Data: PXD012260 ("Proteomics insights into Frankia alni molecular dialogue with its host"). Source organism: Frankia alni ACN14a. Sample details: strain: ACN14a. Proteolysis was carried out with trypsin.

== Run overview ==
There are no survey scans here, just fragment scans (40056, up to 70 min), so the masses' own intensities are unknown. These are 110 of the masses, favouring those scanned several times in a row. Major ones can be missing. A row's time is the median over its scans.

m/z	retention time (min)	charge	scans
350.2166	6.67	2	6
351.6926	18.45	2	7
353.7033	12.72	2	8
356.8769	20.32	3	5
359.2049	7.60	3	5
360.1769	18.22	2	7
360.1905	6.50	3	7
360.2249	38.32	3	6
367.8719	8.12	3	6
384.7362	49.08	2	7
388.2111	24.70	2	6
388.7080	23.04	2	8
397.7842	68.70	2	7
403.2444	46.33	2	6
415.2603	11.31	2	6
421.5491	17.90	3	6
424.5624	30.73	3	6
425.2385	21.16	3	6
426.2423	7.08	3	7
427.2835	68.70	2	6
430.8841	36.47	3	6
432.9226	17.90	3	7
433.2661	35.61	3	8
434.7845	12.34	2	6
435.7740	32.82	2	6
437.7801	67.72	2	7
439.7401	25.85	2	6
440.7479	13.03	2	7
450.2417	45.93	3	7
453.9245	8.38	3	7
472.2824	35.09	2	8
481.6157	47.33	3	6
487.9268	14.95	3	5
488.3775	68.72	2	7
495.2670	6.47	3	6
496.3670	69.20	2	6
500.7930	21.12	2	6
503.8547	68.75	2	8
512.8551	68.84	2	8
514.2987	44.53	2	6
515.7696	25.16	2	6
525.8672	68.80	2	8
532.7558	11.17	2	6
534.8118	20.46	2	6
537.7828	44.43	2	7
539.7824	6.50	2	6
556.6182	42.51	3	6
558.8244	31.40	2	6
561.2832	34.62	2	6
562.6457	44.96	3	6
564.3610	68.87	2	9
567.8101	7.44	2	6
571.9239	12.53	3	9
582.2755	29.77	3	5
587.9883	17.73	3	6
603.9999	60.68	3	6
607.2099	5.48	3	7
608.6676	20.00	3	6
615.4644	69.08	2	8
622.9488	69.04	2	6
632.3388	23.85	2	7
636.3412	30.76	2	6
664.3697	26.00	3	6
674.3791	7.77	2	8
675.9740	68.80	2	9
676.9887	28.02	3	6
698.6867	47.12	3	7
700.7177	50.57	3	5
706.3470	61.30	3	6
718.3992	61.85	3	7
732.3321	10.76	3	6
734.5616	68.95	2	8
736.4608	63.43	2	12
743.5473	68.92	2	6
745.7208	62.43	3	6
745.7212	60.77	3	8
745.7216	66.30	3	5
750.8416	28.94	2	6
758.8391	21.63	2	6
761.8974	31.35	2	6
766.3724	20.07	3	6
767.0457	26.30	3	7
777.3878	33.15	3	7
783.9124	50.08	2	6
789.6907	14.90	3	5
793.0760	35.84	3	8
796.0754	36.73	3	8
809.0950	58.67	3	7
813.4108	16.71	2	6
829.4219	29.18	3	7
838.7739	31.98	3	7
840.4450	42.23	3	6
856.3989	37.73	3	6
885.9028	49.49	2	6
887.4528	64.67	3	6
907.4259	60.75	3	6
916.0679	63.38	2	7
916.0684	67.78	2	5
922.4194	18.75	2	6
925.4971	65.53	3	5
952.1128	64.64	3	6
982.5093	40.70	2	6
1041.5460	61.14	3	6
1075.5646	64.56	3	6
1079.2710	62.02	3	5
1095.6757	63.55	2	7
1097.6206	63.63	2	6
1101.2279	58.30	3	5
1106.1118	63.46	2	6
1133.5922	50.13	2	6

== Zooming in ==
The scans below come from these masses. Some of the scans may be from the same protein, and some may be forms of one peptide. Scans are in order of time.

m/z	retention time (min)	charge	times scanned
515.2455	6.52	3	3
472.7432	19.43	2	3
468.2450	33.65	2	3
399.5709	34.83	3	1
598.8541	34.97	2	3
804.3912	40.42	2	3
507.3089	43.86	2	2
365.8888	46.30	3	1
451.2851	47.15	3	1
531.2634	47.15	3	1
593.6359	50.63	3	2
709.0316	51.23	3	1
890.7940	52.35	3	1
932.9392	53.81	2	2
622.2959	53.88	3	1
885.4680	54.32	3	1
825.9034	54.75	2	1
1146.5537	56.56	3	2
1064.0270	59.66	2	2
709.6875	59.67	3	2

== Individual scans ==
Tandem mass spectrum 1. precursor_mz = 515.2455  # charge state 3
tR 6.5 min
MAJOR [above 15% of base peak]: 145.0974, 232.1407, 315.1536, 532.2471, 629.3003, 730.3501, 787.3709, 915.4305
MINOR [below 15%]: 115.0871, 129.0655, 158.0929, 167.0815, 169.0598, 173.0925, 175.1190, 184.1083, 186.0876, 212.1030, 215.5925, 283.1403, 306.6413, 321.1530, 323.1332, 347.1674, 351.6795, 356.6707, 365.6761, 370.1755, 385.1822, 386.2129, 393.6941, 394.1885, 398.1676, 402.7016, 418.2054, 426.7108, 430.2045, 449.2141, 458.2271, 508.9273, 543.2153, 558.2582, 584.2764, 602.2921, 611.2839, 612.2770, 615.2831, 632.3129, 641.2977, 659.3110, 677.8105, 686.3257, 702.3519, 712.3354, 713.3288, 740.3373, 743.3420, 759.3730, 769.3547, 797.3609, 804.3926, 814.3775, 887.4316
Peak labels: nothing assigned
Suggested sequence: unassigned

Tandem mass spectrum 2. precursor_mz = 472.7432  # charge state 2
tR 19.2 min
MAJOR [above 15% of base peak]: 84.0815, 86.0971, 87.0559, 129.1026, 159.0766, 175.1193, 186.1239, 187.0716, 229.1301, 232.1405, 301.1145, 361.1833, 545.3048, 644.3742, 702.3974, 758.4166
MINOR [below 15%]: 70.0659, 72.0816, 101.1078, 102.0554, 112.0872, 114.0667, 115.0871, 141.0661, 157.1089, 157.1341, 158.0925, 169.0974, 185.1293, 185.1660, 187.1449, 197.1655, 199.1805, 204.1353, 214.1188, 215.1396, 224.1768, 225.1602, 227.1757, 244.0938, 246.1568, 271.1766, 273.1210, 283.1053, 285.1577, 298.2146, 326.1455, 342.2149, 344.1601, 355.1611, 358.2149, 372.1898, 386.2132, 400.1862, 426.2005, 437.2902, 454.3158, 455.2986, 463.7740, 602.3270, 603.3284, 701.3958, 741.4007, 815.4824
Peak labels: 175.1193 (y1 +R), 232.1405 (y2 +G), 361.1833 (y3 +E), 545.3048 (y5 +AI), 644.3742 (y6 +V), 758.4166 (y7 +N), 187.0716 (b2 +GE), 301.1145 (b3 +N), 400.1862 (b4 +V), 157.1089 (y1-H2O), 158.0925 (y1-NH3), 344.1601 (y3-NH3), 283.1053 (b3-H2O), 159.0766 (a2), 273.1210 (a3), 372.1898 (a4), 157.1341 (internal AI-CO), 185.1293 (internal AI), 186.1239 (internal NV-CO), 214.1188 (internal NV), 244.0938 (internal EN), 285.1577 (internal NVA), 72.0816 (imm(V)), 86.0971 (imm(L/I)), 87.0559 (imm(N)), 102.0554 (imm(E)), 112.0872 (imm(R-NH3))
Suggested sequence: GENVAIEGR
Probability correct: 0.99
Other candidates: n/a
From: Enoyl-CoA hydratase (FRAAL3799, Q0RJ70)

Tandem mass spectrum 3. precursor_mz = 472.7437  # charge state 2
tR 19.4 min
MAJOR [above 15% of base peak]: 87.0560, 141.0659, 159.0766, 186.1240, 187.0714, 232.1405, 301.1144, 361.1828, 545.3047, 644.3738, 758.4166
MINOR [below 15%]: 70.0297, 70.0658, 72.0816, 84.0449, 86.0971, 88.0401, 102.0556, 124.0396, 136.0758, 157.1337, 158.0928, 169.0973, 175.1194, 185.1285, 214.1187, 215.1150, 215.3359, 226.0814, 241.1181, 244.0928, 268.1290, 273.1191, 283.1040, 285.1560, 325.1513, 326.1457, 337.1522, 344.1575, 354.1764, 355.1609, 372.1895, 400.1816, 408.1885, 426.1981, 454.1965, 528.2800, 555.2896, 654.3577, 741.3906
The same precursor as scan 2 and at about the same time. Recurring here: that scan's b3, b4, y1, y2, y3, y5, y6 and y7.
Peak labels: 175.1194 (y1 +R), 232.1405 (y2 +G), 361.1828 (y3 +E), 545.3047 (y5 +AI), 644.3738 (y6 +V), 758.4166 (y7 +N), 187.0714 (b2 +GE), 301.1144 (b3 +N), 400.1816 (b4 +V), 158.0928 (y1-NH3), 215.1150 (y2-NH3), 344.1575 (y3-NH3), 528.2800 (y5-NH3), 741.3906 (y7-NH3), 283.1040 (b3-H2O), 454.1965 (b5-NH3), 159.0766 (a2), 273.1191 (a3), 372.1895 (a4), 157.1337 (internal AI-CO), 185.1285 (internal AI), 186.1240 (internal NV-CO), 214.1187 (internal NV), 226.0814 (internal EN-H2O), 244.0928 (internal EN), 285.1560 (internal NVA), 72.0816 (imm(V)), 84.0449 (imm(E-H2O)), 86.0971 (imm(L/I)), 87.0560 (imm(N)), 102.0556 (imm(E))
Suggested sequence: GENVAIEGR
Probability correct: 0.99
Other candidates: n/a
From: Enoyl-CoA hydratase (FRAAL3799, Q0RJ70)

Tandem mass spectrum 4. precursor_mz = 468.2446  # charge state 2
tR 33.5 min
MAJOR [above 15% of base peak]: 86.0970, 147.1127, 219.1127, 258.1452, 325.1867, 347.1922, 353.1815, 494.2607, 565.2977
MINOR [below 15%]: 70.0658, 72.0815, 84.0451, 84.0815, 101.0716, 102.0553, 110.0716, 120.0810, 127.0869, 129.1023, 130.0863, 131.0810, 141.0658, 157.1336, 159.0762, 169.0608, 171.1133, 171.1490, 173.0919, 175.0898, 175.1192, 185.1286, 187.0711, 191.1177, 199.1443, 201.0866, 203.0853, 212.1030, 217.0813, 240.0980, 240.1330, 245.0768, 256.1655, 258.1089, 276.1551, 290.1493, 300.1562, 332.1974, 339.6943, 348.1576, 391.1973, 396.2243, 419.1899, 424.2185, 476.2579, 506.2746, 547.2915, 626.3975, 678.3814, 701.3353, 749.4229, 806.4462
Peak labels: 147.1127 (y1 +K), 276.1551 (y2 +E), 347.1922 (y3 +A), 494.2607 (y4 +F), 565.2977 (y5 +A), 678.3814 (y6 +L), 339.6943 (y6²⁺), 749.4229 (y7 +A), 806.4462 (y8 +G), 187.0711 (b2 +EG), 258.1089 (b3 +A), 129.1023 (y1-H2O), 130.0863 (y1-NH3), 258.1452 (y2-H2O), 547.2915 (y5-H2O), 169.0608 (b2-H2O), 240.0980 (b3-H2O), 353.1815 (b4-H2O), 424.2185 (b5-H2O), 102.0553 (a1), 159.0762 (a2), 157.1336 (internal AL-CO), 173.0919 (internal AE-CO), 185.1286 (internal AL), 191.1177 (internal AF-CO), 201.0866 (internal AE), 219.1127 (internal AF), 256.1655 (internal ALA), 290.1493 (internal AFA), 332.1974 (internal LAF), 348.1576 (internal FAE), 419.1899 (internal AFAE), 84.0451 (imm(E-H2O)), 84.0815 (imm(K-NH3)), 86.0970 (imm(L/I)), 120.0810 (imm(F))
Suggested sequence: EGALAFAEK
Probability correct: 0.99
Other candidates: n/a
From: Enoyl-CoA hydratase (FRAAL3799, Q0RJ70)

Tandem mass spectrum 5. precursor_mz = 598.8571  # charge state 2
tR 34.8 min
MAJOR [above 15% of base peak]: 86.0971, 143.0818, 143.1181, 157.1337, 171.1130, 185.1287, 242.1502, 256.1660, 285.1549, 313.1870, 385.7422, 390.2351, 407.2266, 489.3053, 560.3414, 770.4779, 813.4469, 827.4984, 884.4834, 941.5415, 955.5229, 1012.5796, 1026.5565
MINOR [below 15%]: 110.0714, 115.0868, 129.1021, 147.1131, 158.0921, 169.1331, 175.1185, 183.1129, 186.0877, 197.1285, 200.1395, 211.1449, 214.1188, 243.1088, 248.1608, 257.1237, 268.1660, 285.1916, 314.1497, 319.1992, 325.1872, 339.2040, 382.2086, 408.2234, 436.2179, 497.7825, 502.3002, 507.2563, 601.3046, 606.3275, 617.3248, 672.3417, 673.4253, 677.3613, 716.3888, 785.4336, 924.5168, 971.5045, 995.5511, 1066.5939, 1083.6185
Peak labels: 147.1131 (y1 +K), 248.1608 (y2 +T), 319.1992 (y3 +A), 390.2351 (y4 +A), 489.3053 (y5 +V), 560.3414 (y6 +A), 673.4253 (y7 +L), 770.4779 (y8 +P), 385.7422 (y8²⁺), 827.4984 (y9 +G), 941.5415 (y10 +N), 1012.5796 (y11 +A), 1083.6185 (y12 +A), 185.1287 (b2 +IA), 256.1660 (b3 +A), 129.1021 (y1-H2O), 924.5168 (y10-NH3), 995.5511 (y11-NH3), 1066.5939 (y12-NH3), 507.2563 (b6-NH3), 157.1337 (a2), 115.0868 (internal AA-CO), 143.0818 (internal AA), 143.1181 (internal AV-CO), 158.0921 (internal AN-CO), 171.1130 (internal AV), 186.0877 (internal AN), 211.1449 (internal PL), 242.1502 (internal AVA), 243.1088 (internal ANG), 257.1237 (internal AAN), 268.1660 (internal GPL), 313.1870 (internal AVAA), 339.2040 (internal GPLA), 382.2086 (internal NGPL), 86.0971 (imm(L/I))
Suggested sequence: IAANGPLAVAATK
Probability correct: 0.90
Other candidates: n/a
From: Enoyl-CoA hydratase (FRAAL3799, Q0RJ70)

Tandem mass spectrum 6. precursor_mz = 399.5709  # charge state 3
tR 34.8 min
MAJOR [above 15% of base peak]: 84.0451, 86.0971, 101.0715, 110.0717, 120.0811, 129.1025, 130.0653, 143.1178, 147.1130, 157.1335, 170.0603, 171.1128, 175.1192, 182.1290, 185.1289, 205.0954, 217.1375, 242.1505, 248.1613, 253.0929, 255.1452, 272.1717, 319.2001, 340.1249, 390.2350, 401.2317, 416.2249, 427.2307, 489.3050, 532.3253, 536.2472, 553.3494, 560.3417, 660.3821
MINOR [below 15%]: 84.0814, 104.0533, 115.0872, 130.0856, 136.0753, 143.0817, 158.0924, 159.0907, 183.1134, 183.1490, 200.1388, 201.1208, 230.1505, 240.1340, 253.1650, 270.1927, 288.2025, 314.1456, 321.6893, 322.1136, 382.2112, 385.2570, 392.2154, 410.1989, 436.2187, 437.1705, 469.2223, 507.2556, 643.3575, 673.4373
Same neutral mass as scan 5, in a different charge state and at about the same time. Recurring here: scan 5's b2, y1, y2, y3, y4, y5 and y6.
Peak labels: 147.1130 (y1 +K), 248.1613 (y2 +T), 319.2001 (y3 +A), 390.2350 (y4 +A), 489.3050 (y5 +V), 560.3417 (y6 +A), 185.1289 (b2 +IA), 427.2307 (b5 +ANG), 129.1025 (y1-H2O), 130.0856 (y1-NH3), 230.1505 (y2-H2O), 507.2556 (b6-NH3), 157.1335 (a2), 242.1505 (internal AVA), 314.1456 (internal AANG), 382.2112 (internal NGPL), 84.0814 (imm(K-NH3)), 86.0971 (imm(L/I))
Suggested sequence: IAANGPLAVAATK
Probability correct: 0.99
Other candidates: n/a
From: Enoyl-CoA hydratase (FRAAL3799, Q0RJ70)

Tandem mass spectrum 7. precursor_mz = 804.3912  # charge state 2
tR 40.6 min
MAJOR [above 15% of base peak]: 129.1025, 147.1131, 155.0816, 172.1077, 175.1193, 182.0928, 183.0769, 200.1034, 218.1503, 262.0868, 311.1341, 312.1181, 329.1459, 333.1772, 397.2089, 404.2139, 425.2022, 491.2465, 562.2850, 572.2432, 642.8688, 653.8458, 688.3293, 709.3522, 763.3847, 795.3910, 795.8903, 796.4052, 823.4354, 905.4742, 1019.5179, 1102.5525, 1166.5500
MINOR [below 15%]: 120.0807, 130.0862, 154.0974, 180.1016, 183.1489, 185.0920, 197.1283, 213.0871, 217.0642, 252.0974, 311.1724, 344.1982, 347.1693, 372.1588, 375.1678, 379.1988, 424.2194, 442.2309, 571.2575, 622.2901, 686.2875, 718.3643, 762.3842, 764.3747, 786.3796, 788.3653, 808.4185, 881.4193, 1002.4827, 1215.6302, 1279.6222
Peak labels: 147.1131 (y1 +K), 218.1503 (y2 +A), 333.1772 (y3 +D), 404.2139 (y4 +A), 491.2465 (y5 +S), 562.2850 (y6 +A), 709.3522 (y7 +F), 808.4185 (y8 +V), 905.4742 (y9 +P), 1019.5179 (y10 +N), 1166.5500 (y11 +M(+15.99)), 200.1034 (b2 +QA), 329.1459 (b3 +E), 442.2309 (b4 +I), 129.1025 (y1-H2O), 130.0862 (y1-NH3), 1002.4827 (y10-NH3), 1102.5525 (y11-CH4SO), 1215.6302 (y12-CH4SO), 182.0928 (b2-H2O), 183.0769 (b2-NH3), 311.1341 (b3-H2O), 312.1181 (b3-NH3), 424.2194 (b4-H2O), 425.2022 (b4-NH3), 571.2575 (b5-H2O), 572.2432 (b5-NH3), 686.2875 (b6-NH3), 881.4193 (b8-H2O), 172.1077 (a2), 795.3910 (parent-H2O²⁺), 197.1283 (internal PV), 262.0868 (internal M(+15.99)N), 311.1724 (internal NPV), 344.1982 (internal PVF), 375.1678 (internal IM(+15.99)N), 120.0807 (imm(F)), 795.8903 (parent-H2O²⁺ iso1)
Suggested sequence: QAEIM(+15.99)NPVFASADAK
Probability correct: 0.99
Other candidates: n/a
From: Enoyl-CoA hydratase (FRAAL3799, Q0RJ70)

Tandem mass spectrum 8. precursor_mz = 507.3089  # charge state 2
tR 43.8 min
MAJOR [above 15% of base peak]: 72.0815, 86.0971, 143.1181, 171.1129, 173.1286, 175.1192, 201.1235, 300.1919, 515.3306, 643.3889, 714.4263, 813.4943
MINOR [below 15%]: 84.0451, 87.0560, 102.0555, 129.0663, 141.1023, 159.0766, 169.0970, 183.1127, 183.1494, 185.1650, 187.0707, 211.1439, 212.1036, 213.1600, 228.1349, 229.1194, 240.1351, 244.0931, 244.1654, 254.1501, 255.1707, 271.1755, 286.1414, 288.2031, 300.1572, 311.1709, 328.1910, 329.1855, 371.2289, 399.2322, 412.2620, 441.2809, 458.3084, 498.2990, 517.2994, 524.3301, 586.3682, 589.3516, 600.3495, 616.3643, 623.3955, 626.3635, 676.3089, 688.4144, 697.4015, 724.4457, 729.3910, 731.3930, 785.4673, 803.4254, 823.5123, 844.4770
Peak labels: 175.1192 (y1 +R), 288.2031 (y2 +L), 458.3084 (y4 +GL), 515.3306 (y5 +G), 586.3682 (y6 +A), 643.3889 (y7 +G), 714.4263 (y8 +A), 813.4943 (y9 +V), 201.1235 (b2 +SL), 300.1919 (b3 +V), 371.2289 (b4 +A), 271.1755 (y2-NH3), 441.2809 (y4-NH3), 626.3635 (y7-NH3), 697.4015 (y8-NH3), 183.1127 (b2-H2O), 173.1286 (a2), 498.2990 (parent-H2O²⁺), 129.0663 (internal AG), 143.1181 (internal VA-CO), 171.1129 (internal VA), 185.1650 (internal LV-CO), 213.1600 (internal LV), 228.1349 (internal VAG), 72.0815 (imm(V)), 86.0971 (imm(L/I))
Suggested sequence: SLVAGAGGLLR
Probability correct: 0.99
Other candidates: n/a
From: Enoyl-CoA hydratase (FRAAL3799, Q0RJ70)
Likely also present: GGPAGDLEVTVHVLR [z=3] - 212.1036 (b3), 524.3301 (y4), 623.3955 (y5), 724.4457 (y6), 823.5123 (y7)

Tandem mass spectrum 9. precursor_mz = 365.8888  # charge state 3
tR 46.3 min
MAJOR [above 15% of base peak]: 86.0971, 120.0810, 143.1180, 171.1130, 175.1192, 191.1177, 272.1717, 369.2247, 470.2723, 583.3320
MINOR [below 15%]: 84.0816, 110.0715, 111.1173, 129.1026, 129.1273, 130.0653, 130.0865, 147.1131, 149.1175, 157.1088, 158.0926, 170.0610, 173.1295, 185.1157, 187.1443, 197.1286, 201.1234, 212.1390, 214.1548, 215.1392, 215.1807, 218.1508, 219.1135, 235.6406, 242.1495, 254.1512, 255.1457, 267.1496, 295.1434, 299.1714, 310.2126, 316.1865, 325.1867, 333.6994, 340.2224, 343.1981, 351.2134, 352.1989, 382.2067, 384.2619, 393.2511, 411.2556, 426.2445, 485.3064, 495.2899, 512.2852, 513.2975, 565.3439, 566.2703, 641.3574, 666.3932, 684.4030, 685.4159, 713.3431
Peak labels: 175.1192 (y1 +R), 272.1717 (y2 +P), 369.2247 (y3 +P), 185.1157 (y3²⁺), 470.2723 (y4 +T), 235.6406 (y4²⁺), 684.4030 (y6 +TL), 171.1130 (b2 +GL), 242.1495 (b3 +A), 299.1714 (b4 +G), 157.1088 (y1-H2O), 158.0926 (y1-NH3), 255.1457 (y2-NH3), 351.2134 (y3-H2O), 352.1989 (y3-NH3), 565.3439 (y5-H2O), 666.3932 (y6-H2O), 333.6994 (y6-H2O²⁺), 495.2899 (b6-H2O), 143.1180 (a2), 214.1548 (a3), 187.1443 (internal IT-CO), 197.1286 (internal IT-H2O), 215.1392 (internal IT), 316.1865 (internal TLT), 343.1981 (internal AGIT), 86.0971 (imm(L/I))
Suggested sequence: GLAGITLTPPR
Probability correct: 0.99
Other candidates: n/a
From: Enoyl-CoA hydratase (FRAAL3799, Q0RJ70)

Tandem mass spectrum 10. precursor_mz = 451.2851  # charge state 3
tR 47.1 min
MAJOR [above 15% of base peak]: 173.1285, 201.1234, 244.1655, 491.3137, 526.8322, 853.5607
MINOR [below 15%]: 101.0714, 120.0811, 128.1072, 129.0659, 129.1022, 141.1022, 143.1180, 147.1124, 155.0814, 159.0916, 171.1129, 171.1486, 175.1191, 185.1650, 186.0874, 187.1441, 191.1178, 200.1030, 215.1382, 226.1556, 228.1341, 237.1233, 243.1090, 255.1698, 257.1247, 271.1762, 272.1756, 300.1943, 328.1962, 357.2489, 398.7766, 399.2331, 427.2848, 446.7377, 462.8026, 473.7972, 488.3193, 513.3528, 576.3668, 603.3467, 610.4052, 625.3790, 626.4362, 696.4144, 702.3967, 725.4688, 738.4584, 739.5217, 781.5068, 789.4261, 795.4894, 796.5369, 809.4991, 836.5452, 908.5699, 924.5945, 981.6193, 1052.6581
Against scan 8, the neutral mass is about 338.23 Da heavier. The peaks in common include scan 8's b2 and b3. Moved by the same mass: that scan's y1 to 513.3528 (y4 here), y2 to 626.4362 (y5 here), y4 to 796.5369 (y7 here), y5 to 853.5607 (y8 here), y6 to 924.5945 (y9 here).
Peak labels: 147.1124 (y1 +K), 244.1655 (y2 +P), 357.2489 (y3 +L), 513.3528 (y4 +R), 626.4362 (y5 +L), 739.5217 (y6 +L), 796.5369 (y7 +G), 398.7766 (y7²⁺), 853.5607 (y8 +G), 427.2848 (y8²⁺), 924.5945 (y9 +A), 462.8026 (y9²⁺), 981.6193 (y10 +G), 491.3137 (y10²⁺), 1052.6581 (y11 +A), 526.8322 (y11²⁺), 576.3668 (y12²⁺ +V), 201.1234 (b2 +SL), 300.1943 (b3 +V), 129.1022 (y1-H2O), 226.1556 (y2-H2O), 173.1285 (a2), 101.0714 (internal AG-CO), 129.0659 (internal AG), 143.1180 (internal VA-CO), 171.1129 (internal VA), 186.0874 (internal GAG), 200.1030 (internal AGA), 228.1341 (internal VAG), 243.1090 (internal GAGG), 257.1247 (internal AGAG)
Suggested sequence: SLVAGAGGLLRLPK
Probability correct: 0.99
Other candidates: n/a
From: Enoyl-CoA hydratase (FRAAL3799, Q0RJ70)

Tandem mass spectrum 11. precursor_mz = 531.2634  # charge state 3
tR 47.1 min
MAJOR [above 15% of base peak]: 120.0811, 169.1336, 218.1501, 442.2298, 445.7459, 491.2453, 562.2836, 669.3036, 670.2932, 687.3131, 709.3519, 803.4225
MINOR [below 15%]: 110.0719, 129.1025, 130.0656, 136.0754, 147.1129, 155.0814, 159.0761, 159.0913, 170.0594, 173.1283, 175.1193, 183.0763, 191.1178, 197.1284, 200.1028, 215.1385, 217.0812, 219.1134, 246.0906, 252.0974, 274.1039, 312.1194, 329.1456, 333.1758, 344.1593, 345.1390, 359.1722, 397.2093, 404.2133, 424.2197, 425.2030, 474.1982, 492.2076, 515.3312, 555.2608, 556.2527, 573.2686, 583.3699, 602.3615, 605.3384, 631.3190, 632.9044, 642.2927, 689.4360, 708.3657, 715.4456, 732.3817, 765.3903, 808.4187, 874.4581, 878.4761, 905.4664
Compared with scan 7, this peptide measures about 16.00 Da lighter. Recurring here: scan 7's y2, y3, y4, y5, y6, y7, y8 and y9.
Peak labels: 147.1129 (y1 +K), 218.1501 (y2 +A), 333.1758 (y3 +D), 404.2133 (y4 +A), 491.2453 (y5 +S), 562.2836 (y6 +A), 709.3519 (y7 +F), 808.4187 (y8 +V), 905.4664 (y9 +P), 200.1028 (b2 +QA), 329.1456 (b3 +E), 442.2298 (b4 +I), 573.2686 (b5 +M), 687.3131 (b6 +N), 129.1025 (y1-H2O), 183.0763 (b2-NH3), 312.1194 (b3-NH3), 424.2197 (b4-H2O), 425.2030 (b4-NH3), 555.2608 (b5-H2O), 669.3036 (b6-H2O), 159.0761 (internal AS), 169.1336 (internal PV-CO), 191.1178 (internal FA-CO), 197.1284 (internal PV), 219.1134 (internal FA), 246.0906 (internal MN), 274.1039 (internal SAD), 345.1390 (internal ASAD), 359.1722 (internal IMN), 120.0811 (imm(F))
Suggested sequence: QAEIMNPVFASADAK
Probability correct: 0.99
Other candidates: n/a
From: Enoyl-CoA hydratase (FRAAL3799, Q0RJ70)

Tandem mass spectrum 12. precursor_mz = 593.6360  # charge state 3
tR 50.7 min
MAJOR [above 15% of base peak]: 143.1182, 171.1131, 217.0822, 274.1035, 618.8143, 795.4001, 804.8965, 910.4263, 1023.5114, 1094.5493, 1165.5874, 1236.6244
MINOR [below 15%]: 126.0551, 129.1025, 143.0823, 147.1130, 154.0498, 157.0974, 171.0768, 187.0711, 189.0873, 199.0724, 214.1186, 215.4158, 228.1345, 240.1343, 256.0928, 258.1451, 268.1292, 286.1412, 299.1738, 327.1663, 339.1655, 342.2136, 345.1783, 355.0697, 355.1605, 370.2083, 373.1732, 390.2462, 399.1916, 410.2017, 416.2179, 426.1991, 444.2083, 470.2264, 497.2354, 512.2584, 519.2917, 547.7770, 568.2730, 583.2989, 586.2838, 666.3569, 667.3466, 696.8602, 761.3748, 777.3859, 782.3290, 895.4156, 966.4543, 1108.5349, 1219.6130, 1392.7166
Peak labels: 147.1130 (y1 +K), 390.2462 (y3 +SR), 519.2917 (y4 +E), 666.3569 (y5 +F), 795.4001 (y6 +E), 910.4263 (y7 +D), 1023.5114 (y8 +L), 512.2584 (y8²⁺), 1094.5493 (y9 +A), 547.7770 (y9²⁺), 1165.5874 (y10 +A), 583.2989 (y10²⁺), 1236.6244 (y11 +A), 618.8143 (y11²⁺), 1392.7166 (y13 +GV), 696.8602 (y13²⁺), 761.3748 (y14²⁺ +E), 804.8965 (y15²⁺ +S), 171.1131 (b2 +AV), 258.1451 (b3 +S), 444.2083 (b5 +EG), 129.1025 (y1-H2O), 777.3859 (y6-H2O), 240.1343 (b3-H2O), 426.1991 (b5-H2O), 667.3466 (b8-H2O), 143.1182 (a2), 143.0823 (internal AA), 157.0974 (internal GV), 187.0711 (internal EG), 189.0873 (internal SE-CO), 199.0724 (internal SE-H2O), 214.1186 (internal AAA), 217.0822 (internal SE), 228.1345 (internal GVA), 256.0928 (internal SEG-H2O), 268.1292 (internal EGV-H2O), 274.1035 (internal SEG), 286.1412 (internal EGV), 299.1738 (internal GVAA), 373.1732 (internal VSEG)
Suggested sequence: AVSEGVAAALDEFESRK
Probability correct: 0.99
Other candidates: n/a
From: Enoyl-CoA hydratase (FRAAL3799, Q0RJ70)

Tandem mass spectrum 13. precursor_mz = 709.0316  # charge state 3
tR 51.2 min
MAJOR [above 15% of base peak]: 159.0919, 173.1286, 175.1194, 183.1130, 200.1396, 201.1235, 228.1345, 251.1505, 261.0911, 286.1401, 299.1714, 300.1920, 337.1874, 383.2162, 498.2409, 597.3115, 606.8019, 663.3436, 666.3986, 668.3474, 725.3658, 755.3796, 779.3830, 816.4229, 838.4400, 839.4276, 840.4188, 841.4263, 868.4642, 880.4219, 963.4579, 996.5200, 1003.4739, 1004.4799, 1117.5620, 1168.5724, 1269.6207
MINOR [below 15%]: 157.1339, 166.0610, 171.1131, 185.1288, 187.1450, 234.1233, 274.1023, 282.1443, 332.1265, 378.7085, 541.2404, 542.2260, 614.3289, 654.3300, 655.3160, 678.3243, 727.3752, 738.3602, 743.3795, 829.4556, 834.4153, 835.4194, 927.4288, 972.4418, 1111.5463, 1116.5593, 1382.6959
Peak labels: 175.1194 (y1 +R), 383.2162 (y3 +AH), 498.2409 (y4 +D), 597.3115 (y5 +V), 668.3474 (y6 +A), 755.3796 (y7 +S), 868.4642 (y8 +L), 996.5200 (y9 +Q), 1111.5463 (y10 +D), 1168.5724 (y11 +G), 1269.6207 (y12 +T), 1382.6959 (y13 +L), 727.3752 (y14²⁺ +A), 228.1345 (b2 +QV), 299.1714 (b3 +A), 743.3795 (b7), 738.3602 (y7-NH3), 282.1443 (b3-NH3), 541.2404 (b5-H2O), 542.2260 (b5-NH3), 654.3300 (b6-H2O), 655.3160 (b6-NH3), 725.3658 (b7-H2O), 839.4276 (b8-NH3), 200.1396 (a2), 157.1339 (internal LA-CO), 171.1131 (internal VA), 173.1286 (internal LS-CO), 183.1130 (internal LS-H2O), 185.1288 (internal LA), 201.1235 (internal LS), 261.0911 (internal ME), 274.1023 (internal TGD), 286.1401 (internal AVD), 332.1265 (internal AME)
Suggested sequence: QVAMELALTGDQLSAVDAHR
Probability correct: 0.99
Other candidates: n/a
From: Enoyl-CoA hydratase (FRAAL3799, Q0RJ70)

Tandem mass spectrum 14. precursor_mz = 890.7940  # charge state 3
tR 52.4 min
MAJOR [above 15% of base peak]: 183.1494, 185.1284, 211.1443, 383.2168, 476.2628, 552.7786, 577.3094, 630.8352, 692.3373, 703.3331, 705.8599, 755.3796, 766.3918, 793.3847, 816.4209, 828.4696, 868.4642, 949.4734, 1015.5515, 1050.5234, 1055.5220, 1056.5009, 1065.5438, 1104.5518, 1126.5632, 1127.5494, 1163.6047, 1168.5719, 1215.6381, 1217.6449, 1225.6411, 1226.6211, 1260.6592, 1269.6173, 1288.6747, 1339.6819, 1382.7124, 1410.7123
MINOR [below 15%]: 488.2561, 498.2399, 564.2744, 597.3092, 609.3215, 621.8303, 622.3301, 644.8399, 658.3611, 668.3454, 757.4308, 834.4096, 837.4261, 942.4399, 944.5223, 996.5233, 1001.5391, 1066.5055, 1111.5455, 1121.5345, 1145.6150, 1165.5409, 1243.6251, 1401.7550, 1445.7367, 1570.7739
Relative to scan 13, this peptide measures about 545.29 Da heavier. Recurring here: scan 13's y6, y7, y8, y9, y10, y11, y12 and y13. Moved by the same mass: that scan's b7 to 1288.6747 (b11 here).
Peak labels: 383.2168 (y3 +AHR), 498.2399 (y4 +D), 597.3092 (y5 +V), 668.3454 (y6 +A), 755.3796 (y7 +S), 868.4642 (y8 +L), 996.5233 (y9 +Q), 1111.5455 (y10 +D), 1168.5719 (y11 +G), 1269.6173 (y12 +T), 1382.7124 (y13 +L), 658.3611 (b5), 757.4308 (b6 +V), 828.4696 (b7 +A), 488.2561 (b8²⁺ +M(+15.99)), 1104.5518 (b9 +E), 552.7786 (b9²⁺), 1217.6449 (b10 +L), 609.3215 (b10²⁺), 1288.6747 (b11 +A), 644.8399 (b11²⁺), 1401.7550 (b12 +L)
Suggested sequence: RIPYQVAM(+15.99)ELALTGDQLSAVDAHR
Probability correct: 0.99
Other candidates: n/a
From: Enoyl-CoA hydratase (FRAAL3799, Q0RJ70)

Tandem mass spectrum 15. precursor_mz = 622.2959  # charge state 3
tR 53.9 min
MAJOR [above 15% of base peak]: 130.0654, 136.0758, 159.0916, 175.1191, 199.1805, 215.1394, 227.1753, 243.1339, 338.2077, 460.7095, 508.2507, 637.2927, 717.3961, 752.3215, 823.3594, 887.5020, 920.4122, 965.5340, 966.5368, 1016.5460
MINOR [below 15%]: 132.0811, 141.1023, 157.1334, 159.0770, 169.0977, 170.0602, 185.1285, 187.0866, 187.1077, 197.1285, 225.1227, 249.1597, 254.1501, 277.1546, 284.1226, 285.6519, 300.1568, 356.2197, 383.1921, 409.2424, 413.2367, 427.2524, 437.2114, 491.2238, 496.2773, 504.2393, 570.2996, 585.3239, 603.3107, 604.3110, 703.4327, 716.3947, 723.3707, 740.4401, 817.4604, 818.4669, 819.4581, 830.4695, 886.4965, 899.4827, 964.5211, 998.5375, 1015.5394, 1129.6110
Peak labels: 175.1191 (y1 +R), 437.2114 (y3 +FD), 508.2507 (y4 +A), 637.2927 (y5 +E), 752.3215 (y6 +D), 823.3594 (y7 +A), 920.4122 (y8 +P), 460.7095 (y8²⁺), 243.1339 (b2 +EI), 356.2197 (b3 +L), 427.2524 (b4 +A), 585.3239 (b6 +SA), 491.2238 (y4-NH3), 225.1227 (b2-H2O), 338.2077 (b3-H2O), 409.2424 (b4-H2O), 496.2773 (b5-H2O), 215.1394 (a2), 141.1023 (internal PA-CO), 157.1334 (internal LA-CO), 159.0770 (internal AS), 169.0977 (internal PA), 185.1285 (internal LA), 284.1226 (internal PAD), 159.0916 (imm(W))
Suggested sequence: EILASASSWPADEAFDR
Probability correct: 0.99
Other candidates: n/a
From: Enoyl-CoA hydratase (FRAAL3799, Q0RJ70)
Likely also present: ILEGLLVEAER [z=2] - 227.1753 (b2), 413.2367 (b4), 504.2393 (y4), 603.3107 (y5), 716.3947 (y6), 886.4965 (y8), 1015.5394 (y9)

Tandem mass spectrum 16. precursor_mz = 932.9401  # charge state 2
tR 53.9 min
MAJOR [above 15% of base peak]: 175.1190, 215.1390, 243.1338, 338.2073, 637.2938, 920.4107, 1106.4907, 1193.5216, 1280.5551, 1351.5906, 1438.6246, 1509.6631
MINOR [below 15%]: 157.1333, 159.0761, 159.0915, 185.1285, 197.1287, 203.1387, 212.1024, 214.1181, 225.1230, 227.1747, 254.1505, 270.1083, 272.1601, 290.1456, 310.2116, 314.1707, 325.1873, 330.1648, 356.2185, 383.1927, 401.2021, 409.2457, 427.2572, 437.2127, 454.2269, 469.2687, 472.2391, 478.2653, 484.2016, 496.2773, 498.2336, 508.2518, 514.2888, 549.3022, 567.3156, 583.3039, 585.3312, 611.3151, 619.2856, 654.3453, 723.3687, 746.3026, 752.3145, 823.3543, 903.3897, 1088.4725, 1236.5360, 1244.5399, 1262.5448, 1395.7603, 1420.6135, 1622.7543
The same neutral mass as scan 15, at another charge and at about the same time. Shared peaks include that scan's b4, y1, y3, y4, y5, y6, y7 and y8.
Peak labels: 175.1190 (y1 +R), 290.1456 (y2 +D), 437.2127 (y3 +F), 508.2518 (y4 +A), 637.2938 (y5 +E), 752.3145 (y6 +D), 823.3543 (y7 +A), 920.4107 (y8 +P), 1106.4907 (y9 +W), 1193.5216 (y10 +S), 1280.5551 (y11 +S), 1351.5906 (y12 +A), 1438.6246 (y13 +S), 1509.6631 (y14 +A), 1622.7543 (y15 +L), 243.1338 (b2 +EI), 356.2185 (b3 +L), 427.2572 (b4 +A), 514.2888 (b5 +S), 619.2856 (y5-H2O), 903.3897 (y8-NH3), 1088.4725 (y9-H2O), 1262.5448 (y11-H2O), 1420.6135 (y13-H2O), 225.1230 (b2-H2O), 338.2073 (b3-H2O), 409.2457 (b4-H2O), 496.2773 (b5-H2O), 567.3156 (b6-H2O), 654.3453 (b7-H2O), 215.1390 (a2), 157.1333 (internal LA-CO), 159.0761 (internal AS), 185.1285 (internal LA), 227.1747 (internal IL), 254.1505 (internal LAS-H2O), 272.1601 (internal LAS), 484.2016 (internal PADEA), 159.0915 (imm(W))
Suggested sequence: EILASASSWPADEAFDR
Probability correct: 0.99
Other candidates: n/a
From: Enoyl-CoA hydratase (FRAAL3799, Q0RJ70)

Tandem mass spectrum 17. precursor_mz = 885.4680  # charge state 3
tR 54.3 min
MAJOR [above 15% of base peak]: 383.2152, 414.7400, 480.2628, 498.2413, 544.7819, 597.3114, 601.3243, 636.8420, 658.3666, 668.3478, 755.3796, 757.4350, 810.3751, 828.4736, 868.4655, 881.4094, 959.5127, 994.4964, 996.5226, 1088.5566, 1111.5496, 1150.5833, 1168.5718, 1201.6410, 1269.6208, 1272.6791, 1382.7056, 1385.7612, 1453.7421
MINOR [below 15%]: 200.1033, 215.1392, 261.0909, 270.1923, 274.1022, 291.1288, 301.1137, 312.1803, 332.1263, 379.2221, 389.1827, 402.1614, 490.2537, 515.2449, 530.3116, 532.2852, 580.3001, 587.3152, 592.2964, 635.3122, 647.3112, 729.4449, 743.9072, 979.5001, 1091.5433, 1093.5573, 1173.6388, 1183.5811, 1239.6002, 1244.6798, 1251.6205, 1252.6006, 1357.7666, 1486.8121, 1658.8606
Relative to scan 14, the neutral mass is about 15.98 Da lighter. Shared peaks include scan 14's y6, y7, y8, y9, y10, y11, y12 and y13. Shifted by that mass, divided by the ion's charge: scan 14's b8²⁺ to 480.2628, b9 to 1088.5566, b9²⁺ to 544.7819, b10 to 1201.6410, b10²⁺ to 601.3243.
Peak labels: 312.1803 (y2 +HR), 383.2152 (y3 +A), 498.2413 (y4 +D), 597.3114 (y5 +V), 668.3478 (y6 +A), 755.3796 (y7 +S), 868.4655 (y8 +L), 996.5226 (y9 +Q), 1111.5496 (y10 +D), 1168.5718 (y11 +G), 1269.6208 (y12 +T), 635.3122 (y12²⁺), 1382.7056 (y13 +L), 1453.7421 (y14 +A), 270.1923 (b2 +RI), 530.3116 (b4 +PY), 658.3666 (b5 +Q), 757.4350 (b6 +V), 379.2221 (b6²⁺), 828.4736 (b7 +A), 414.7400 (b7²⁺), 959.5127 (b8 +M), 480.2628 (b8²⁺), 1088.5566 (b9 +E), 544.7819 (b9²⁺), 1201.6410 (b10 +L), 601.3243 (b10²⁺), 1272.6791 (b11 +A), 636.8420 (b11²⁺), 1385.7612 (b12 +L), 1486.8121 (b13 +T), 743.9072 (b13²⁺), 1658.8606 (b15 +GD), 979.5001 (y9-NH3), 490.2537 (y9-NH3²⁺), 1252.6006 (y12-NH3), 729.4449 (a6), 1173.6388 (a10), 1244.6798 (a11), 1357.7666 (a12), 215.1392 (internal LT), 261.0909 (internal ME), 274.1022 (internal TGD), 301.1137 (internal GDQ), 332.1263 (internal AME), 389.1827 (internal PYQ), 402.1614 (internal TGDQ)
Suggested sequence: RIPYQVAMELALTGDQLSAVDAHR
Probability correct: 0.90
Other candidates: n/a
From: Enoyl-CoA hydratase (FRAAL3799, Q0RJ70)

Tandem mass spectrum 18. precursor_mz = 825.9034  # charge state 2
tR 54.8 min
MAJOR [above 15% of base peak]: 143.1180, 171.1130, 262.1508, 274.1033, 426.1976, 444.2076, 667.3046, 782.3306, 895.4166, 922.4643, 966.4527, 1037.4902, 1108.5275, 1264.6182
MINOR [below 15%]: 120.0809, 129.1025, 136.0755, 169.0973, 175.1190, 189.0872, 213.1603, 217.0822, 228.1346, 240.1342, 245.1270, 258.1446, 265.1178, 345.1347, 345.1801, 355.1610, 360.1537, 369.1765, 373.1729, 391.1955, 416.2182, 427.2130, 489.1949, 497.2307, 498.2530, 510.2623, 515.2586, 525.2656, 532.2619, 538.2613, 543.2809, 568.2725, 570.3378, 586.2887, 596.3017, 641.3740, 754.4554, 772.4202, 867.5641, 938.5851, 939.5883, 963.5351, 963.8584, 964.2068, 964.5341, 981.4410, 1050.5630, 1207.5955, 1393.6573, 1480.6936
Relative to scan 12, this peptide measures about 128.09 Da lighter. Recurring here: that scan's b2, b3 and b5. Shifted by that mass: scan 12's y3 to 262.1508 (y2 here), y4 to 391.1955 (y3 here), y5 to 538.2613 (y4 here), y6 to 667.3046 (y5 here), y7 to 782.3306 (y6 here).
Peak labels: 175.1190 (y1 +R), 262.1508 (y2 +S), 391.1955 (y3 +E), 538.2613 (y4 +F), 667.3046 (y5 +E), 782.3306 (y6 +D), 895.4166 (y7 +L), 966.4527 (y8 +A), 1037.4902 (y9 +A), 1108.5275 (y10 +A), 1207.5955 (y11 +V), 1264.6182 (y12 +G), 1393.6573 (y13 +E), 1480.6936 (y14 +S), 171.1130 (b2 +AV), 258.1446 (b3 +S), 444.2076 (b5 +EG), 543.2809 (b6 +V), 245.1270 (y2-NH3), 240.1342 (b3-H2O), 369.1765 (b4-H2O), 426.1976 (b5-H2O), 525.2656 (b6-H2O), 596.3017 (b7-H2O), 143.1180 (a2), 189.0872 (internal SE-CO), 217.0822 (internal SE), 228.1346 (internal GVA), 274.1033 (internal SEG), 373.1729 (internal VSEG), 120.0809 (imm(F))
Suggested sequence: AVSEGVAAALDEFESR
Probability correct: 0.99
Other candidates: n/a
From: Enoyl-CoA hydratase (FRAAL3799, Q0RJ70)

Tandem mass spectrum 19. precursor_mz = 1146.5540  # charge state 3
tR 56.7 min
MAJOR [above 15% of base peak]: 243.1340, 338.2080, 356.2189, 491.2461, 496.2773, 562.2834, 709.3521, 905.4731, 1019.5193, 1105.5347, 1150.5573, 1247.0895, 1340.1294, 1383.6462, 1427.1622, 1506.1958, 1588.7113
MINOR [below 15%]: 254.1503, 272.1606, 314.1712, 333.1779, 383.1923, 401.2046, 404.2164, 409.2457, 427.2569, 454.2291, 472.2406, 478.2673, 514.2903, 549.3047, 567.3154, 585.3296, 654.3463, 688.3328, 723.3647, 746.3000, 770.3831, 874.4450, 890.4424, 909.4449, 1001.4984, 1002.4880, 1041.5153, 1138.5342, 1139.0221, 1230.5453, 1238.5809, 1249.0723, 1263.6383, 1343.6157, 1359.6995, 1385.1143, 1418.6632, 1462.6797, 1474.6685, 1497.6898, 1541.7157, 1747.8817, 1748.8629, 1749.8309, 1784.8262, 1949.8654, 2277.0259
Against scan 15, the neutral mass is about 1572.77 Da heavier. The peaks in common include scan 15's b2, b3, b4 and b6. Moved by the same mass, divided by the ion's charge: scan 15's y1 to 1747.8817 (y16 here), y8²⁺ to 1247.0895 (y23²⁺ here).
Peak labels: 333.1779 (y3 +DAK), 404.2164 (y4 +A), 491.2461 (y5 +S), 562.2834 (y6 +A), 709.3521 (y7 +F), 905.4731 (y9 +PV), 1019.5193 (y10 +N), 1150.5573 (y11 +M), 1263.6383 (y12 +I), 1747.8817 (y16), 874.4450 (y16²⁺), 1105.5347 (y20²⁺), 1247.0895 (y23²⁺ +PAD), 1340.1294 (y24²⁺ +W), 1383.6462 (y25²⁺ +S), 1427.1622 (y26²⁺ +S), 1462.6797 (y27²⁺ +A), 1506.1958 (y28²⁺ +S), 1541.7157 (y29²⁺ +A), 243.1340 (b2 +EI), 356.2189 (b3 +L), 427.2569 (b4 +A), 514.2903 (b5 +S), 585.3296 (b6 +A), 1001.4984 (y10-H2O), 1002.4880 (y10-NH3), 688.3328 (y13-NH3²⁺), 723.3647 (y14-H2O²⁺), 1238.5809 (y23-NH3²⁺), 1497.6898 (y28-NH3²⁺), 338.2080 (b3-H2O), 409.2457 (b4-H2O), 496.2773 (b5-H2O), 567.3154 (b6-H2O), 654.3463 (b7-H2O), 254.1503 (internal LAS-H2O), 272.1606 (internal LAS), 314.1712 (internal AEI)
Suggested sequence: EILASASSWPADEAFDRQAEIMNPVFASADAK
Probability correct: 0.99
Other candidates: n/a
From: Enoyl-CoA hydratase (FRAAL3799, Q0RJ70)

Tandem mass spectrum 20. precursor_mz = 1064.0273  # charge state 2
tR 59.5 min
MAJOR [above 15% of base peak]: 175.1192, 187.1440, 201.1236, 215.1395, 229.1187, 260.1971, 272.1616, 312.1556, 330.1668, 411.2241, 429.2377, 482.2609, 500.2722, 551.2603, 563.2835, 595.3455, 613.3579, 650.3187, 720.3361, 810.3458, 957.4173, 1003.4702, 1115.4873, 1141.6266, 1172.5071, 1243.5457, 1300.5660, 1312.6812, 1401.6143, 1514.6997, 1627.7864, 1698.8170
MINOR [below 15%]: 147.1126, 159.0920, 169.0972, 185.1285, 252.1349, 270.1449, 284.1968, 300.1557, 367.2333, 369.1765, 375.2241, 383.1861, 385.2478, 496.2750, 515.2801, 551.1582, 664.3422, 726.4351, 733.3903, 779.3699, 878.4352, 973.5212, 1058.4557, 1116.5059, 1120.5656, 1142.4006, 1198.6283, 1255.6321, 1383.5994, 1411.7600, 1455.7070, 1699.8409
Peak labels: 147.1126 (y1 +K), 260.1971 (y2 +L), 375.2241 (y3 +D), 563.2835 (y5 +GM), 650.3187 (y6 +S), 810.3458 (y7 +C(+57.02)), 957.4173 (y8 +F), 1058.4557 (y9 +T), 1115.4873 (y10 +G), 1172.5071 (y11 +G), 1243.5457 (y12 +A), 1300.5660 (y13 +G), 1401.6143 (y14 +T), 1514.6997 (y15 +I), 1627.7864 (y16 +I), 1698.8170 (y17 +A), 229.1187 (b2 +DL), 330.1668 (b3 +T), 429.2377 (b4 +V), 500.2722 (b5 +A), 613.3579 (b6 +I), 726.4351 (b7 +I), 1383.5994 (y14-H2O), 312.1556 (b3-H2O), 411.2241 (b4-H2O), 482.2609 (b5-H2O), 595.3455 (b6-H2O), 201.1236 (a2), 185.1285 (internal AI), 187.1440 (internal LT-CO), 215.1395 (internal LT), 272.1616 (internal TVA), 284.1968 (internal VAI), 385.2478 (internal LTVA)
Suggested sequence: DLTVAIITGAGGTFC(+57.02)SGMDLK
Probability correct: 0.99
Other candidates: n/a
From: Enoyl-CoA hydratase (FRAAL3799, Q0RJ70)

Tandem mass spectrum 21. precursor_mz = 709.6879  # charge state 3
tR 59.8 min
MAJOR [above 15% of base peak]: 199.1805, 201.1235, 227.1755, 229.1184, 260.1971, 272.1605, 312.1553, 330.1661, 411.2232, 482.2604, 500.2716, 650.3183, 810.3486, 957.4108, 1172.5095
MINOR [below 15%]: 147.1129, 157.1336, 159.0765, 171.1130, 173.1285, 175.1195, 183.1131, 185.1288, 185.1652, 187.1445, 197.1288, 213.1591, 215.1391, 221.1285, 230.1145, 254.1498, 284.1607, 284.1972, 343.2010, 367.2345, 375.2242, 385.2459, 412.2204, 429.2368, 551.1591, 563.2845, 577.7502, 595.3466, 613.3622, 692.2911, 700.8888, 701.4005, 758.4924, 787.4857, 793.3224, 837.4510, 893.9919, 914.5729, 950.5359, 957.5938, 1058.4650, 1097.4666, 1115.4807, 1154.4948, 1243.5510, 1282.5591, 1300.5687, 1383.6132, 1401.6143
Same neutral mass as scan 20, at another charge and at about the same time. Shared peaks include scan 20's y7, y8, y9, y10, y11, y12, y13 and y14.
Peak labels: 147.1129 (y1 +K), 260.1971 (y2 +L), 375.2242 (y3 +D), 563.2845 (y5 +GM), 650.3183 (y6 +S), 810.3486 (y7 +C(+57.02)), 957.4108 (y8 +F), 1058.4650 (y9 +T), 1115.4807 (y10 +G), 1172.5095 (y11 +G), 1243.5510 (y12 +A), 1300.5687 (y13 +G), 1401.6143 (y14 +T), 229.1184 (b2 +DL), 330.1661 (b3 +T), 429.2368 (b4 +V), 500.2716 (b5 +A), 613.3622 (b6 +I), 793.3224 (y7-NH3), 1097.4666 (y10-H2O), 1154.4948 (y11-H2O), 577.7502 (y11-H2O²⁺), 1282.5591 (y13-H2O), 1383.6132 (y14-H2O), 312.1553 (b3-H2O), 411.2232 (b4-H2O), 482.2604 (b5-H2O), 595.3466 (b6-H2O), 201.1235 (a2), 157.1336 (internal AI-CO), 159.0765 (internal TG), 171.1130 (internal VA), 185.1288 (internal AI), 187.1445 (internal LT-CO), 197.1288 (internal LT-H2O), 199.1805 (internal II-CO), 215.1391 (internal LT), 227.1755 (internal II), 230.1145 (internal TGA), 254.1498 (internal TVA-H2O), 272.1605 (internal TVA), 284.1972 (internal VAI), 385.2459 (internal LTVA)
Suggested sequence: DLTVAIITGAGGTFC(+57.02)SGMDLK
Probability correct: 0.99
Other candidates: n/a
From: Enoyl-CoA hydratase (FRAAL3799, Q0RJ70)

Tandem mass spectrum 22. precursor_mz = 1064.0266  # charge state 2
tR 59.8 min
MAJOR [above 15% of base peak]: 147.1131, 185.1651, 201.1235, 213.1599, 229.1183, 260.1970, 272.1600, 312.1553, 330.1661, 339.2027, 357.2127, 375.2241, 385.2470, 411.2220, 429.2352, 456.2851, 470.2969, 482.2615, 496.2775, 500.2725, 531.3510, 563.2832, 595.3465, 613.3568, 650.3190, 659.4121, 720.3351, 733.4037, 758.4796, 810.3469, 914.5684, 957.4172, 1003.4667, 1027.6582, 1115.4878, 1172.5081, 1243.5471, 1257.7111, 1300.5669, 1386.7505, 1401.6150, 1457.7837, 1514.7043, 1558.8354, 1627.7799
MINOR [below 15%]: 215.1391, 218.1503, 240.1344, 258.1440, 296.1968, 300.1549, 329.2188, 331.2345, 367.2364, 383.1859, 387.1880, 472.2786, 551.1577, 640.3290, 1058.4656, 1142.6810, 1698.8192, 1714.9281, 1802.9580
The same precursor as scan 20 and at about the same time. The peaks in common include that scan's y10, y11, y12, y13, y14, y15, y16 and y17.
Peak labels: 147.1131 (y1 +K), 260.1970 (y2 +L), 375.2241 (y3 +D), 563.2832 (y5 +GM), 650.3190 (y6 +S), 810.3469 (y7 +C(+57.02)), 957.4172 (y8 +F), 1058.4656 (y9 +T), 1115.4878 (y10 +G), 1172.5081 (y11 +G), 1243.5471 (y12 +A), 1300.5669 (y13 +G), 1401.6150 (y14 +T), 1514.7043 (y15 +I), 1627.7799 (y16 +I), 1698.8192 (y17 +A), 229.1183 (b2 +DL), 330.1661 (b3 +T), 429.2352 (b4 +V), 500.2725 (b5 +A), 613.3568 (b6 +I), 357.2127 (y3-H2O), 312.1553 (b3-H2O), 411.2220 (b4-H2O), 482.2615 (b5-H2O), 595.3465 (b6-H2O), 201.1235 (a2), 472.2786 (a5), 215.1391 (internal LT), 272.1600 (internal TVA), 385.2470 (internal LTVA)
Suggested sequence: DLTVAIITGAGGTFC(+57.02)SGMDLK
Probability correct: 0.99
Other candidates: n/a
From: Enoyl-CoA hydratase (FRAAL3799, Q0RJ70)
Likely also present: LVLSGVTAEDDIGVVQSLLAK [z=2] - 213.1599 (b2), 218.1503 (y2), 331.2345 (y3), 470.2969 (b5), 531.3510 (y5), 659.4121 (y6), 758.4796 (y7), 914.5684 (y9), 1027.6582 (y10), 1142.6810 (y11), 1257.7111 (y12), 1386.7505 (y13), 1457.7837 (y14), 1558.8354 (y15), 1714.9281 (y17)

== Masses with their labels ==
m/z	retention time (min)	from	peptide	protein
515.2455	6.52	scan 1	unknown	-
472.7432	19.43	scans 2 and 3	GENVAIEGR	Enoyl-CoA hydratase (Q0RJ70)
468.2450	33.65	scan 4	EGALAFAEK	Enoyl-CoA hydratase (Q0RJ70)
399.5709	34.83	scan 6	IAANGPLAVAATK	Enoyl-CoA hydratase (Q0RJ70)
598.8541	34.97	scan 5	IAANGPLAVAATK	Enoyl-CoA hydratase (Q0RJ70)
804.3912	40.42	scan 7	QAEIM(+15.99)NPVFASADAK	Enoyl-CoA hydratase (Q0RJ70)
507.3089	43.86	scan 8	SLVAGAGGLLR	Enoyl-CoA hydratase (Q0RJ70)
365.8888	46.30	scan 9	GLAGITLTPPR	Enoyl-CoA hydratase (Q0RJ70)
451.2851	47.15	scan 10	SLVAGAGGLLRLPK	Enoyl-CoA hydratase (Q0RJ70)
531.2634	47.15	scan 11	QAEIMNPVFASADAK	Enoyl-CoA hydratase (Q0RJ70)
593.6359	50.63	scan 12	AVSEGVAAALDEFESRK	Enoyl-CoA hydratase (Q0RJ70)
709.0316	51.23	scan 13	QVAMELALTGDQLSAVDAHR	Enoyl-CoA hydratase (Q0RJ70)
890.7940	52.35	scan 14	RIPYQVAM(+15.99)ELALTGDQLSAVDAHR	Enoyl-CoA hydratase (Q0RJ70)
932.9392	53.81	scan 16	EILASASSWPADEAFDR	Enoyl-CoA hydratase (Q0RJ70)
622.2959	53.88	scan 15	EILASASSWPADEAFDR	Enoyl-CoA hydratase (Q0RJ70)
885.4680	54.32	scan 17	RIPYQVAMELALTGDQLSAVDAHR	Enoyl-CoA hydratase (Q0RJ70)
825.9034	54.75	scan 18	AVSEGVAAALDEFESR	Enoyl-CoA hydratase (Q0RJ70)
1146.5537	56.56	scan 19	EILASASSWPADEAFDRQAEIMNPVFASADAK	Enoyl-CoA hydratase (Q0RJ70)
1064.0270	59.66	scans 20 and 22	DLTVAIITGAGGTFC(+57.02)SGMDLK	Enoyl-CoA hydratase (Q0RJ70)
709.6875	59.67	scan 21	DLTVAIITGAGGTFC(+57.02)SGMDLK	Enoyl-CoA hydratase (Q0RJ70)

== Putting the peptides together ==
- Scans 2, 3, 4, 5, 6, 7, 8, 9, 10, 11, 12, 13, 14, 15, 16, 17, 18, 19, 20, 21 and 22: 14 peptides of Enoyl-CoA hydratase (FRAAL3799, Q0RJ70). These scans cover residues 30-67, 72-91, 132-169 and 193-246 of its 254 residues.